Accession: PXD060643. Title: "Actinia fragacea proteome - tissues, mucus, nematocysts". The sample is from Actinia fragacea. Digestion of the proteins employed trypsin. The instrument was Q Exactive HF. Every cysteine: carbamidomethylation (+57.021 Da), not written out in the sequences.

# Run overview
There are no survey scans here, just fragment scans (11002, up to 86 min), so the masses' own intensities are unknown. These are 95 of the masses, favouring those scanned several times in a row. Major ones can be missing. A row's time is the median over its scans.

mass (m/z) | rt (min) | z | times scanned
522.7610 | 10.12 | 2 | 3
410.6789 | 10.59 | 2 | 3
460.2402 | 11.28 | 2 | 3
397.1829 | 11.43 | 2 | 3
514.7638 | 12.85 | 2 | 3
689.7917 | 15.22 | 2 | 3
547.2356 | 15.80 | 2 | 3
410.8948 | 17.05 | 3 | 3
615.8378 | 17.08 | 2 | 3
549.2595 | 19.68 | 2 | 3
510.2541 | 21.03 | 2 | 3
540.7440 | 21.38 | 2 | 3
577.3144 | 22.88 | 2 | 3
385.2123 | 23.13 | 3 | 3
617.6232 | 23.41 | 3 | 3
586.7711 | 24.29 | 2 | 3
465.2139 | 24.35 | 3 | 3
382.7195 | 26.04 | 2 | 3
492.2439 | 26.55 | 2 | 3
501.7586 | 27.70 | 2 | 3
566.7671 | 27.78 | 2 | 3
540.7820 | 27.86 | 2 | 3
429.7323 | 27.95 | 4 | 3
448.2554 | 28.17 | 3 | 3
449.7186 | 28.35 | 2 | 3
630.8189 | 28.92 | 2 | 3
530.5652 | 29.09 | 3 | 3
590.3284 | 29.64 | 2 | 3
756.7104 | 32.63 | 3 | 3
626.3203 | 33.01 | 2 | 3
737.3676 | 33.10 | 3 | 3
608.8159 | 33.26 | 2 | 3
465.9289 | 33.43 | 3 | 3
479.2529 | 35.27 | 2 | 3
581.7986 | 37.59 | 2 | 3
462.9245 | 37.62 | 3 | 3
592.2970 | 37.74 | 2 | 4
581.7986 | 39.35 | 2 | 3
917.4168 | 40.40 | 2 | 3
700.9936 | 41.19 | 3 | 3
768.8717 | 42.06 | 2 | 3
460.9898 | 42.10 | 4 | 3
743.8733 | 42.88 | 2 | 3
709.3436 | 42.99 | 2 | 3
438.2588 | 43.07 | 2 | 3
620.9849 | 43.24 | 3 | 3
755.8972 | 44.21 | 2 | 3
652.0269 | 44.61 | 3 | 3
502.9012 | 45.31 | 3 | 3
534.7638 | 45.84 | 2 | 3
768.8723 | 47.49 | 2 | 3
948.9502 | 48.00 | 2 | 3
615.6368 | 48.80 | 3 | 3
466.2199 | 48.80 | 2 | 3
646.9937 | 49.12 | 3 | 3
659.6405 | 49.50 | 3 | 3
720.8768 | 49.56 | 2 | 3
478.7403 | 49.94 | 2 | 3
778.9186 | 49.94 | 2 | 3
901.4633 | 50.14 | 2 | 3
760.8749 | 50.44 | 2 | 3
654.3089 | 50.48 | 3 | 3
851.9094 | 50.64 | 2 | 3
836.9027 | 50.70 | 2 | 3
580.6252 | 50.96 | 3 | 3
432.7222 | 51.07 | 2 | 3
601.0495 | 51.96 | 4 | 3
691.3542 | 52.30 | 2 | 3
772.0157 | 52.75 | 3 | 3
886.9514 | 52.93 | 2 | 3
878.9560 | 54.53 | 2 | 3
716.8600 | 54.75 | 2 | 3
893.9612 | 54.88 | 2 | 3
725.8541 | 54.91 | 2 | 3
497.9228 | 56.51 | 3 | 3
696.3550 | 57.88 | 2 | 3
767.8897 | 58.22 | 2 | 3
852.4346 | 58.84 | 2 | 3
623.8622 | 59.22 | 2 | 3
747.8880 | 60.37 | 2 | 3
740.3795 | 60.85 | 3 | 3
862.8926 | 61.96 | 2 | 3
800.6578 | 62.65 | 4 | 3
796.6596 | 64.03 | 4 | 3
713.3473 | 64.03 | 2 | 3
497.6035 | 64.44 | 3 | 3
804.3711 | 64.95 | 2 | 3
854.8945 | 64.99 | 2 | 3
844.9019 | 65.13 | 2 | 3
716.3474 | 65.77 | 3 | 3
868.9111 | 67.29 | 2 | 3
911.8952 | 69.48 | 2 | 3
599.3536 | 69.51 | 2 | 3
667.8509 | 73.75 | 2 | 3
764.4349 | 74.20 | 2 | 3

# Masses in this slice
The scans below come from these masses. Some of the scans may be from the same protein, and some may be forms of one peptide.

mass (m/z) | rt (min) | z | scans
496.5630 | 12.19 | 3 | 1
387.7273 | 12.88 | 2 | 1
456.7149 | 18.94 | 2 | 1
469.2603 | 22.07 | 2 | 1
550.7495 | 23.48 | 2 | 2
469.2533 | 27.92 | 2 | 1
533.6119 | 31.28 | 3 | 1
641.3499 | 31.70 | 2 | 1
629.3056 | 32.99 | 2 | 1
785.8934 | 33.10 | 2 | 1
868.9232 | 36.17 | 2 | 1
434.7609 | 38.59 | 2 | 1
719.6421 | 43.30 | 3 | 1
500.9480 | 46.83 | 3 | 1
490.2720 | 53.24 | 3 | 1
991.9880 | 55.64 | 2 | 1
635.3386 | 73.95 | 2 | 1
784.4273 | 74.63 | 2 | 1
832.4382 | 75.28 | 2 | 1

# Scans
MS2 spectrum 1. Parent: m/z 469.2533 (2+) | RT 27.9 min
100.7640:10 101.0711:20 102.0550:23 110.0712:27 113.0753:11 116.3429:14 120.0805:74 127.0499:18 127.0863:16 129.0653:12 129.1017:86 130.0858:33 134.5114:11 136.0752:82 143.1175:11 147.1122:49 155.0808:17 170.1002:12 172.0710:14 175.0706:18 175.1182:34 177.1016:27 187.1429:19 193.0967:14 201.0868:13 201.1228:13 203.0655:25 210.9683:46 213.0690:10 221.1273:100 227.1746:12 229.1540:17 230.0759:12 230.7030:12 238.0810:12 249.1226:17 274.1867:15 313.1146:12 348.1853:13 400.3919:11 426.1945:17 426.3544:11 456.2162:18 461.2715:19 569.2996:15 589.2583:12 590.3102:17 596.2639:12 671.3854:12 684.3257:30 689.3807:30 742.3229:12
Assignment: TFVELSNK 98%
Protein: Angiotensin-converting enzyme (LOC116302489, A0A6P8IMP8, Actinia tenebrosa)
Fragment assignments:
102.0550: E immonium
120.0805: F immonium
129.1017: y1-H2O
130.0858: y1-NH3
147.1122: y1
221.1273: a2
249.1226: b2
461.2715: y4
590.3102: b5
689.3807: y6

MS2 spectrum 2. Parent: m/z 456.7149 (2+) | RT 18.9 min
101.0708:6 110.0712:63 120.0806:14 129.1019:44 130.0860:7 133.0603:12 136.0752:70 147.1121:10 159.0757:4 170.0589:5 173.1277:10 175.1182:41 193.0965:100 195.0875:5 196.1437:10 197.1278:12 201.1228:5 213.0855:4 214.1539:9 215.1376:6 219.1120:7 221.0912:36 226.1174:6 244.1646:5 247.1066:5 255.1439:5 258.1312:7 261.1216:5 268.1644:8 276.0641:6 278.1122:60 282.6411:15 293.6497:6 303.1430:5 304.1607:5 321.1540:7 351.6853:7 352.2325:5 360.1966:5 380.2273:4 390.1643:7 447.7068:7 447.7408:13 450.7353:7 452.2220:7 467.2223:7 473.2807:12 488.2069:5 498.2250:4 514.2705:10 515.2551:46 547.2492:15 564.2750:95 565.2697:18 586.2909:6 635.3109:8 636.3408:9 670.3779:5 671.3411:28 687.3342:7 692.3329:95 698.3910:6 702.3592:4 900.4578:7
Assignment: GYGAPYER 99%
Protein: RNA-binding motif protein, X chromosome-like (LOC116299044, A0A6P8I4P2, Actinia tenebrosa)
Fragment assignments:
136.0752: Y immonium
175.1182: y1
193.0965: a2
221.0912: b2
226.1174: int GAP
261.1216: int PY
278.1122: b3
282.6411: y4(2+)
304.1607: y2
390.1643: int PYE
447.7068: p-H2O(2+)
467.2223: y3
547.2492: y4-NH3
564.2750: y4
635.3109: y5
692.3329: y6

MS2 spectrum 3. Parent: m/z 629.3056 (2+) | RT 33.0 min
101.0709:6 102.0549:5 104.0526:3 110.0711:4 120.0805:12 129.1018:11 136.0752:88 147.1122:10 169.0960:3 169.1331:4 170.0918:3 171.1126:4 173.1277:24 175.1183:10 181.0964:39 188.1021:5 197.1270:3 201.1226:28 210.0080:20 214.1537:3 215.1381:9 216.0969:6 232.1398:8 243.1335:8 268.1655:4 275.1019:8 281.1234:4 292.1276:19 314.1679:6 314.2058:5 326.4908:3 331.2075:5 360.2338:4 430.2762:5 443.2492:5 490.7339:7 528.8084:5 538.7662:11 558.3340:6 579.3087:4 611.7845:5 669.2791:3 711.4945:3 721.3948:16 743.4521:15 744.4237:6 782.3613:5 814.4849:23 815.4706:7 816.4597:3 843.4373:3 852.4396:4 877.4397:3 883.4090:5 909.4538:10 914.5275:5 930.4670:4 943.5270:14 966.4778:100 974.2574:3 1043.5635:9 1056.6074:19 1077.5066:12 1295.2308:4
Assignment: YQGGMYQVAAR[Methyl] 35% / other 65%
Protein: Hemicentin-1-like (LOC116289734, A0A6P8HAB2, Actinia tenebrosa), if the peptide is right
Fragment assignments:
101.0709: Q immonium
104.0526: M immonium
136.0752: Y immonium
275.1019: b2-NH3
292.1276: b2
331.2075: y3
430.2762: y4
558.3340: y5
721.3948: y6
852.4396: y7
909.4538: y8
966.4778: y9
1077.5066: y10-NH3

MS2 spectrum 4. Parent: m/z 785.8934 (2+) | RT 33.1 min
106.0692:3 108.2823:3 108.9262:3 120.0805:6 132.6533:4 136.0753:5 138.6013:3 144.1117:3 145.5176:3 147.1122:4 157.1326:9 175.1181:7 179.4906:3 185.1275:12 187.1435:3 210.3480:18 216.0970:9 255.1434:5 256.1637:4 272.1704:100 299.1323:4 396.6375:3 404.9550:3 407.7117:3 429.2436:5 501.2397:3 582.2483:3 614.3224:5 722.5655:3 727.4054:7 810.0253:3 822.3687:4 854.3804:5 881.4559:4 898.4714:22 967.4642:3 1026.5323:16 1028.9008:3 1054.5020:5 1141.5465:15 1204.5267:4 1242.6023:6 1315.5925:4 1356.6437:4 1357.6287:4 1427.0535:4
Assignment: ITNTDGAGNLINDPR 99%
Protein: Uncharacterized protein LOC116303760 (LOC116303760, A0A6P8IQ69, Actinia tenebrosa)
Fragment assignments:
175.1181: y1
187.1435: a2
216.0970: int TN
255.1434: y2-NH3
272.1704: y2
501.2397: y4
614.3224: y5
727.4054: y6
898.4714: y8
1026.5323: y10
1141.5465: y11
1242.6023: y12
1356.6437: y13

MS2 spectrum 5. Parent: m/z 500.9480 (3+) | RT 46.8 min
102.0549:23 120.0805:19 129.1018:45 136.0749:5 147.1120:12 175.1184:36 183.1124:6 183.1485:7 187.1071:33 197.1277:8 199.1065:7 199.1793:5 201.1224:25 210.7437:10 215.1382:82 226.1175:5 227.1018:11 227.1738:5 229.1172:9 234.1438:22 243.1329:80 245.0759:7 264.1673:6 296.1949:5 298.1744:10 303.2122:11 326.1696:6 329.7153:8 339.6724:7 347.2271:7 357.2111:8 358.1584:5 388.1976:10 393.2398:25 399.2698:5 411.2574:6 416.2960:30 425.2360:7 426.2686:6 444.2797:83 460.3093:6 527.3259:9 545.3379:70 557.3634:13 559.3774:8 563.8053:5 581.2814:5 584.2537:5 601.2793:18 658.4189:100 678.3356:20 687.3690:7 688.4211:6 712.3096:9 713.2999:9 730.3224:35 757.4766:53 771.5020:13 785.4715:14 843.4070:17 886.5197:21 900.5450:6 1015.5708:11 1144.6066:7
Assignment: ELEDVGTVIEKIR 90%
Protein: Lipoxygenase homology domain-containing protein 1-like (LOC116302895, A0A6P8IP59, Actinia tenebrosa)
Fragment assignments:
102.0549: a1
175.1184: y1
215.1382: a2
243.1329: b2
264.1673: y4-H2O(2+)
329.7153: y5(2+)
357.2111: int VGTV
358.1584: int LED
399.2698: y3-NH3
416.2960: y3
527.3259: y4-H2O
545.3379: y4
658.4189: y5
843.4070: b8

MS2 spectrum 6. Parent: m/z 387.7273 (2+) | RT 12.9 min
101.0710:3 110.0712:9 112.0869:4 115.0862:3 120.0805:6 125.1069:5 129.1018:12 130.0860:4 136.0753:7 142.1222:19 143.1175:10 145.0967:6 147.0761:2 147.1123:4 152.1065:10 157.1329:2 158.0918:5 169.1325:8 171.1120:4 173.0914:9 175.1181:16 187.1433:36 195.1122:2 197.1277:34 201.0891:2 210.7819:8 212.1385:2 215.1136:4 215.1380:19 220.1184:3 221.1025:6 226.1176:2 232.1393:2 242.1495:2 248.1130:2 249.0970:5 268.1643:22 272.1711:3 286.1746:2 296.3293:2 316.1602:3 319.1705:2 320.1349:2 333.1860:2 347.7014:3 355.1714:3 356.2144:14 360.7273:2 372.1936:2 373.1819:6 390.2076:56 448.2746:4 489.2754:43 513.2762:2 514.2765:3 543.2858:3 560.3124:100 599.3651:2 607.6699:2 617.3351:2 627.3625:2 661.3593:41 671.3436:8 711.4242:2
Assignment: LTAVGTGR 99%
Protein: Fascin (LOC116297236, A0A6P8I187, Actinia tenebrosa)
Fragment assignments:
112.0869: R-NH3 immonium
143.1175: int AV-CO
145.0967: int TA-CO
158.0918: y1-NH3
171.1120: int AV
173.0914: int TA
175.1181: y1
187.1433: a2
197.1277: b2-H2O
215.1136: y2-NH3
215.1380: b2
232.1393: y2
268.1643: b3-H2O
286.1746: b3
316.1602: y3-NH3
333.1860: y3
372.1936: y4-H2O
373.1819: y4-NH3
390.2076: y4
489.2754: y5
543.2858: y6-NH3
560.3124: y6
661.3593: y7

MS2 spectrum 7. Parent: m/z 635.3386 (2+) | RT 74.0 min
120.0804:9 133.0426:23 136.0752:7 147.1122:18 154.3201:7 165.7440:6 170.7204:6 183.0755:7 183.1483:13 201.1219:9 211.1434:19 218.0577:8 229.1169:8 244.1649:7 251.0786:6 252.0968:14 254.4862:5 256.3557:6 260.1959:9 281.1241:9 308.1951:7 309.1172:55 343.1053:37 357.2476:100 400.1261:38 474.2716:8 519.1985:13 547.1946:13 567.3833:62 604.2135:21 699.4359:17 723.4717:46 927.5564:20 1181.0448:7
Assignment: no peptide assigned

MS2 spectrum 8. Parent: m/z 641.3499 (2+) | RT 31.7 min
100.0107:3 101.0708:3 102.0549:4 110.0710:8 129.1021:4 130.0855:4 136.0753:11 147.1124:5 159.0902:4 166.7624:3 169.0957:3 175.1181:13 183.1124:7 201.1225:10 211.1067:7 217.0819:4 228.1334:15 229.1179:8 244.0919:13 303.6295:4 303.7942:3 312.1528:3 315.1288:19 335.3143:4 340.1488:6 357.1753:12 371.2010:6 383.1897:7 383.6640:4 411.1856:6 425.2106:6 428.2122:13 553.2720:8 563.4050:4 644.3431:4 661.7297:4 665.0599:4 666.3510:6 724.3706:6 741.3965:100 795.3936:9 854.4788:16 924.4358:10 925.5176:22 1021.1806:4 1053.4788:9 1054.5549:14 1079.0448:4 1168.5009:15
Assignment: INEALPNNLQR 99%
Protein: Uncharacterized protein LOC116298394 isoform X1 (LOC116298394, A0A6P8ICG9, Actinia tenebrosa)
Fragment assignments:
101.0708: Q immonium
102.0549: E immonium
175.1181: y1
211.1067: b2-NH3
228.1334: b2
244.0919: int NE
315.1288: int NEA
340.1488: b3-NH3
357.1753: b3
371.2010: y6(2+)
411.1856: b4-NH3
428.2122: b4
644.3431: y5
724.3706: y6-NH3
741.3965: y6
854.4788: y7
925.5176: y8
1054.5549: y9

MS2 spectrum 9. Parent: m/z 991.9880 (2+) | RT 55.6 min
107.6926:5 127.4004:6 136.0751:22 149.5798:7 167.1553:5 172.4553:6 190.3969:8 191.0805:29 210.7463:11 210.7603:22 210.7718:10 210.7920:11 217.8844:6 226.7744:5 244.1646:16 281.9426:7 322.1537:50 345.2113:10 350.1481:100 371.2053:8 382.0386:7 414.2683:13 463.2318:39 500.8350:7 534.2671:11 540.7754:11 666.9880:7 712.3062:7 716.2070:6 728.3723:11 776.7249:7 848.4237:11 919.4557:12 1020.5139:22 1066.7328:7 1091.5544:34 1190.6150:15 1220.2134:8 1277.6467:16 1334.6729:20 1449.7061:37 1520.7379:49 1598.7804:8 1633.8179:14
Assignment: YWLAN[Deamidated]GSVATASSSEITPK 99%
Protein: Fascin (LOC116297236, A0A6P8I187, Actinia tenebrosa)
Fragment assignments:
136.0751: Y immonium
244.1646: y2
322.1537: a2
345.2113: y3
350.1481: b2
371.2053: int WLA
463.2318: b3
534.2671: b4
848.4237: y8
1020.5139: y10
1091.5544: y11
1190.6150: y12
1277.6467: y13
1334.6729: y14
1449.7061: y15
1520.7379: y16
1633.8179: y17

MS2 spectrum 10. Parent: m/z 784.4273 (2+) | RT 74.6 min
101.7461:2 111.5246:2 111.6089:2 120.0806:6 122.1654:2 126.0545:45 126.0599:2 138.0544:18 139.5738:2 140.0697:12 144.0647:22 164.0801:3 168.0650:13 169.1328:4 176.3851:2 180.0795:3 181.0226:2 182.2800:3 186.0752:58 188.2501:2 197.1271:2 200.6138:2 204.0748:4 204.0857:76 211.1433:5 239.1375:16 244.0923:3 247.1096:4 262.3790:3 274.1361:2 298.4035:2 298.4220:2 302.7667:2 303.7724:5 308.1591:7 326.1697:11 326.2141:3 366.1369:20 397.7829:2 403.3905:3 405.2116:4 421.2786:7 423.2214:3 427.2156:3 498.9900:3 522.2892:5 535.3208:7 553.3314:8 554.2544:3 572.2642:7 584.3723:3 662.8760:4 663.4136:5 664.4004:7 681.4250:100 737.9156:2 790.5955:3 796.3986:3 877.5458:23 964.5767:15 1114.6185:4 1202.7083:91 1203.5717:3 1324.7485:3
Assignment: none found

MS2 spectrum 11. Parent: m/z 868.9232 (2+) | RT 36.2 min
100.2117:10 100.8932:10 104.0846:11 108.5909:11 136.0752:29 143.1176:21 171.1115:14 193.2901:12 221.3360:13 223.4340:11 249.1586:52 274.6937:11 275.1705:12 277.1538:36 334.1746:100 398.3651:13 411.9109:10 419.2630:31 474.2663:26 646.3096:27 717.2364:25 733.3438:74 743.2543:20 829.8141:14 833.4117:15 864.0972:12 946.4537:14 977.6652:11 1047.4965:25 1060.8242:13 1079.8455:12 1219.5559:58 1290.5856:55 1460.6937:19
Assignment: LYGIAGDTNVSGDAQQK 99%
Protein: Fructose-1,6-bisphosphatase isozyme 2 (LOC116299279, A0A6P8I5E0, Actinia tenebrosa)
Fragment assignments:
136.0752: Y immonium
143.1176: int GI-CO
171.1115: int GI
249.1586: a2
275.1705: y2
277.1538: b2
334.1746: b3
474.2663: y4
646.3096: y6
733.3438: y7
946.4537: y9
1047.4965: y10
1219.5559: y12
1290.5856: y13
1460.6937: y15

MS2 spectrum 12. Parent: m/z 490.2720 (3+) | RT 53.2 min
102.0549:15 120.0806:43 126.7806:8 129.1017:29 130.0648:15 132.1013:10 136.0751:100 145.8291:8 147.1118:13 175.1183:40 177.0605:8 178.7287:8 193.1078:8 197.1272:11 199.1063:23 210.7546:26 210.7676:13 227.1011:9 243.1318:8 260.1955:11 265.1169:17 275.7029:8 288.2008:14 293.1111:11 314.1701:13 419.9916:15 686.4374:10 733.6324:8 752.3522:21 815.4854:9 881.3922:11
Assignment: no peptide assigned

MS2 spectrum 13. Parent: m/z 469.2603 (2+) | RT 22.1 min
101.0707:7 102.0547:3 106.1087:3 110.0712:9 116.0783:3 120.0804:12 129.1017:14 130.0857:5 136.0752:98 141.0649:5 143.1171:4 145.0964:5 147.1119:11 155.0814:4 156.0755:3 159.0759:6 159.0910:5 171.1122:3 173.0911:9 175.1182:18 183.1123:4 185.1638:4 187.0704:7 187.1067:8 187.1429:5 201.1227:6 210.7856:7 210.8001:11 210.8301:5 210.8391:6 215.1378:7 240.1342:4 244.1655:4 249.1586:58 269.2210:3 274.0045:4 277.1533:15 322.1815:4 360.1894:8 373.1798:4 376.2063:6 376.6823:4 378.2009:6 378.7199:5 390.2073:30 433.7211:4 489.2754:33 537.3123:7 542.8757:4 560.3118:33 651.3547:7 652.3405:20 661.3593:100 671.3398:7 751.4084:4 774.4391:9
Relative to scan 6, the neutral mass is about 163.07 Da heavier. The peaks in common include scan 6's y1, y4, y5, y6 and y7. Shifted by that mass: that scan's b2 to 378.2009 (b3 here).
Assignment: YLTAVGTGR 99%
Protein: Fascin (LOC116297236, A0A6P8I187, Actinia tenebrosa)
Fragment assignments:
136.0752: Y immonium
141.0649: int GT-H2O
143.1171: int AV-CO
145.0964: int TA-CO
155.0814: int TA-H2O
159.0759: int GT
171.1122: int AV
173.0911: int TA
175.1182: y1
187.1429: int LT-CO
215.1378: int LT
249.1586: a2
277.1533: b2
322.1815: y7-H2O(2+)
360.1894: b3-H2O
373.1798: y4-NH3
378.2009: b3
378.7199: y8-H2O(2+)
390.2073: y4
489.2754: y5
560.3118: y6
661.3593: y7
774.4391: y8

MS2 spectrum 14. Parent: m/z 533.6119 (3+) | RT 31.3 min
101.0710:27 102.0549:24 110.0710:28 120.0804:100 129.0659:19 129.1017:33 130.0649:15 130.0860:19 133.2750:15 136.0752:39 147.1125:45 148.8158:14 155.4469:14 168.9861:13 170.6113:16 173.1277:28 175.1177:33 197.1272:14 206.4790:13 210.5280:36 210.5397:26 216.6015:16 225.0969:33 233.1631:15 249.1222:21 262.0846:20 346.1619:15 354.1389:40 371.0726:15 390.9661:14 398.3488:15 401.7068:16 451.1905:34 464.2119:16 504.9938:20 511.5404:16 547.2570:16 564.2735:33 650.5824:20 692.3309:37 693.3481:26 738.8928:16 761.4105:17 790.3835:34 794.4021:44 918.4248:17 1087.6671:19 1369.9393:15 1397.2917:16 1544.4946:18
Assignment: SHEPLQITCTSVVK 99%
Protein: FERM, ARHGEF and pleckstrin domain-containing protein 1-like (LOC116291639, A0A6P8HFU6, Actinia tenebrosa)
Fragment assignments:
101.0710: Q immonium
102.0549: E immonium
110.0710: H immonium
129.1017: y1-H2O
130.0860: y1-NH3
147.1125: y1
173.1277: y3(2+)
225.0969: b2
354.1389: b3
451.1905: b4
564.2735: b5
692.3309: b6
794.4021: y7

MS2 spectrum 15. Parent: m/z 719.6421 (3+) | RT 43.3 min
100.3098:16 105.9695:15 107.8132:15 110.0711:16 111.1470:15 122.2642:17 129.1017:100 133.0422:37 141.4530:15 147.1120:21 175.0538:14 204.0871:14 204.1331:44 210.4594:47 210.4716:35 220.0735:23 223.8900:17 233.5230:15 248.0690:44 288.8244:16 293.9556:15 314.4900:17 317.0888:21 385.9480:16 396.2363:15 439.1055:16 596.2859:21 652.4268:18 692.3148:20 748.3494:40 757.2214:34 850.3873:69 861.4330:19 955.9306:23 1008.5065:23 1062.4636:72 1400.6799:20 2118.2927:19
Assignment: CSSCFDPIKPDPEEGFSGK 90%
Protein: Uncharacterized protein LOC116305772 (LOC116305772, A0A6P8J095, Actinia tenebrosa)
Fragment assignments:
129.1017: y1-H2O
133.0422: a1
147.1120: y1
204.1331: y2
220.0735: a2
248.0690: b2
317.0888: b3-H2O
757.2214: b6
850.3873: y8
1062.4636: y10
1400.6799: y13

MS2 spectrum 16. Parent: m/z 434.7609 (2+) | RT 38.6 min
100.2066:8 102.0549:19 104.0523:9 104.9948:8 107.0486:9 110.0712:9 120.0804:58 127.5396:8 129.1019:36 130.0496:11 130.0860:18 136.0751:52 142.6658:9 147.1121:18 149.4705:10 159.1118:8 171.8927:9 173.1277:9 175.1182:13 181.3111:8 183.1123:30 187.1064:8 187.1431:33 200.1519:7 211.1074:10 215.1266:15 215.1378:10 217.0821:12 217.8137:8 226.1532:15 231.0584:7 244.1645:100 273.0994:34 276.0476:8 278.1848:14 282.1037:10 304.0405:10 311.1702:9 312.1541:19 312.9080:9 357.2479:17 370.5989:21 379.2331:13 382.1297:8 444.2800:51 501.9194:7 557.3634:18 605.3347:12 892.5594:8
Assignment: no reliable match

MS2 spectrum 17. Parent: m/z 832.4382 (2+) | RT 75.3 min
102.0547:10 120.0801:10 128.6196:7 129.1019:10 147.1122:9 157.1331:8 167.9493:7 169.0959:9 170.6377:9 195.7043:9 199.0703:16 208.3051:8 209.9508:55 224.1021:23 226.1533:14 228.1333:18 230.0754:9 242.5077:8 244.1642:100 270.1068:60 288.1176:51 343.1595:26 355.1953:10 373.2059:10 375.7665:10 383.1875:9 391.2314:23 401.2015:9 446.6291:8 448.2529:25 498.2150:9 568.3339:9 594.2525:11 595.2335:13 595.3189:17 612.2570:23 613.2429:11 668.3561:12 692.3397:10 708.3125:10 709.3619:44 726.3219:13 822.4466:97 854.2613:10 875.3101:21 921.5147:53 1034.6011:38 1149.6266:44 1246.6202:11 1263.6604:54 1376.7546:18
Assignment: ESALNDLVLNFGFPK 99%
Protein: Uncharacterized protein LOC116305772 (LOC116305772, A0A6P8J095, Actinia tenebrosa)
Fragment assignments:
102.0547: a1
120.0801: F immonium
129.1019: y1-H2O
147.1122: y1
199.0703: b2-H2O
226.1533: y2-H2O
228.1333: int LN
230.0754: int ND
244.1642: y2
270.1068: b3-H2O
288.1176: b3
343.1595: int LND
373.2059: a4
383.1875: b4-H2O
391.2314: y3
401.2015: b4
448.2529: y4
498.2150: b5-NH3
595.3189: y5
612.2570: b6-H2O
613.2429: b6-NH3
692.3397: y6-NH3
709.3619: y6
726.3219: b7-NH3
822.4466: y7
921.5147: y8
1034.6011: y9
1149.6266: y10
1263.6604: y11
1376.7546: y12

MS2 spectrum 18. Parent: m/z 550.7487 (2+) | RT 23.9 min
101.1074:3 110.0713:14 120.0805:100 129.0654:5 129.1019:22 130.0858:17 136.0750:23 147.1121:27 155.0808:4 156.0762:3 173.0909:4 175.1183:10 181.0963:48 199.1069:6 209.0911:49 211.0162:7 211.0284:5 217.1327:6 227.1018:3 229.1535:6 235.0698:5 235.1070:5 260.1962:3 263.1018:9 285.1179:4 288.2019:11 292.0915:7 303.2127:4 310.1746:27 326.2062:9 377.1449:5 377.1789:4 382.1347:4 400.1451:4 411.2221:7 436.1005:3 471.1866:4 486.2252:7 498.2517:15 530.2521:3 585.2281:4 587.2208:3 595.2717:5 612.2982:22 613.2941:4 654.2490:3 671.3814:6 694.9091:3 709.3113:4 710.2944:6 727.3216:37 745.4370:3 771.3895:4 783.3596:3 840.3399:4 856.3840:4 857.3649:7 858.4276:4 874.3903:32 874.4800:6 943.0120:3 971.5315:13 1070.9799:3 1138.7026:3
Assignment: EPFDNSTYK 99%
Protein: Uncharacterized protein LOC116294805 (LOC116294805, A0A6P8HS82, Actinia tenebrosa)
Fragment assignments:
101.1074: K immonium
120.0805: F immonium
129.1019: y1-H2O
130.0858: y1-NH3
136.0750: Y immonium
147.1121: y1
199.1069: a2
209.0911: b2-H2O
227.1018: b2
235.1070: int FD-CO
263.1018: int FD
310.1746: y2
377.1449: int FDN
411.2221: y3
471.1866: b4-H2O
486.2252: y8(2+)
498.2517: y4
585.2281: b5-H2O
595.2717: y5-NH3
612.2982: y5
709.3113: y6-H2O
710.2944: y6-NH3
727.3216: y6
856.3840: y7-H2O
857.3649: y7-NH3
874.3903: y7

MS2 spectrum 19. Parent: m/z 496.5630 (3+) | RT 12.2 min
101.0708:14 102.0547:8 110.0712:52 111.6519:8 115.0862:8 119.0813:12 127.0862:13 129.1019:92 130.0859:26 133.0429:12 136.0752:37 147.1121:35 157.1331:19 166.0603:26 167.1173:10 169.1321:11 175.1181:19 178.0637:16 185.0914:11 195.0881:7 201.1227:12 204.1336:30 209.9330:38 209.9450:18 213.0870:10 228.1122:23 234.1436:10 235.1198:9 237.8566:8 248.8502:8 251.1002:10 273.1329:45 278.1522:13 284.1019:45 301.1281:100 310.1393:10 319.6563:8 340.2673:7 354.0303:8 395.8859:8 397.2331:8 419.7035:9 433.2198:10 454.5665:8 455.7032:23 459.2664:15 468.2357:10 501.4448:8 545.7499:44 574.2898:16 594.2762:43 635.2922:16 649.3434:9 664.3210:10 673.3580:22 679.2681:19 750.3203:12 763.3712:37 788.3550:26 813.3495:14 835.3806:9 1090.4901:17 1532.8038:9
Assignment: YHPPDKDYGHMK 99%
Protein: Protein phosphatase inhibitor 2-like (LOC116294811, A0A6P8I0D8, Actinia tenebrosa)
Fragment assignments:
110.0712: H immonium
129.1019: y1-H2O
130.0859: y1-NH3
136.0752: Y immonium
147.1121: y1
273.1329: a2
278.1522: y2
301.1281: b2
310.1393: int PPD
545.7499: y9(2+)
594.2762: y10(2+)
635.2922: y5
750.3203: y6
1090.4901: y9

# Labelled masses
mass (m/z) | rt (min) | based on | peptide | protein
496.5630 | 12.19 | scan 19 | YHPPDKDYGHMK | Protein phosphatase inhibitor 2-like (A0A6P8I0D8)
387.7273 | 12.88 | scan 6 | LTAVGTGR | Fascin (A0A6P8I187)
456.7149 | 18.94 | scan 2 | GYGAPYER | RNA-binding motif protein, X chromosome-like (A0A6P8I4P2)
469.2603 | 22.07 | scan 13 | YLTAVGTGR | Fascin (A0A6P8I187)
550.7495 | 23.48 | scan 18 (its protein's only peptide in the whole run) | EPFDNSTYK | Uncharacterized protein LOC116294805 (A0A6P8HS82) (rests on one peptide)
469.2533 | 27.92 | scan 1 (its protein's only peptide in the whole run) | TFVELSNK | Angiotensin-converting enzyme (A0A6P8IMP8) (rests on one peptide)
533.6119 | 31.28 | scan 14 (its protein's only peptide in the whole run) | SHEPLQITCTSVVK | FERM, ARHGEF and pleckstrin domain-containing protein 1-like (A0A6P8HFU6) (rests on one peptide)
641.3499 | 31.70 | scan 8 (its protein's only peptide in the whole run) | INEALPNNLQR | Uncharacterized protein LOC116298394 isoform X1 (A0A6P8ICG9) (rests on one peptide)
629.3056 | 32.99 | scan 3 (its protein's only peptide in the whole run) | YQGGMYQVAAR[Methyl] (only a guess) | Hemicentin-1-like (A0A6P8HAB2), if the peptide is right (rests on one peptide)
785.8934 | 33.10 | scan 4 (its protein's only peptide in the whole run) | ITNTDGAGNLINDPR | Uncharacterized protein LOC116303760 (A0A6P8IQ69) (rests on one peptide)
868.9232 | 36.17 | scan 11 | LYGIAGDTNVSGDAQQK | Fructose-1,6-bisphosphatase isozyme 2 (A0A6P8I5E0)
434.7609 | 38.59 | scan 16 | unknown | -
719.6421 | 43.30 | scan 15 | CSSCFDPIKPDPEEGFSGK | Uncharacterized protein LOC116305772 (A0A6P8J095)
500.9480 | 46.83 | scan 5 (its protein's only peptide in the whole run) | ELEDVGTVIEKIR | Lipoxygenase homology domain-containing protein 1-like (A0A6P8IP59) (rests on one peptide)
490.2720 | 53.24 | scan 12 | unknown | -
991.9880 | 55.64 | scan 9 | YWLAN[Deamidated]GSVATASSSEITPK | Fascin (A0A6P8I187)
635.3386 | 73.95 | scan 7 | unknown | -
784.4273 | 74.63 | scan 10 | unknown | -
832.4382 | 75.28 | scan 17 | ESALNDLVLNFGFPK | Uncharacterized protein LOC116305772 (A0A6P8J095)

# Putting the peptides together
- Scans 6, 9 and 13: 3 peptides of Fascin (LOC116297236, A0A6P8I187, Actinia tenebrosa). These scans cover residues 217-225 and 299-317 of its 479 residues.
- Scans 15 and 17: 2 peptides of Uncharacterized protein LOC116305772 (LOC116305772, A0A6P8J095, Actinia tenebrosa). These scans cover residues 21-35 and 118-136 of its 243 residues.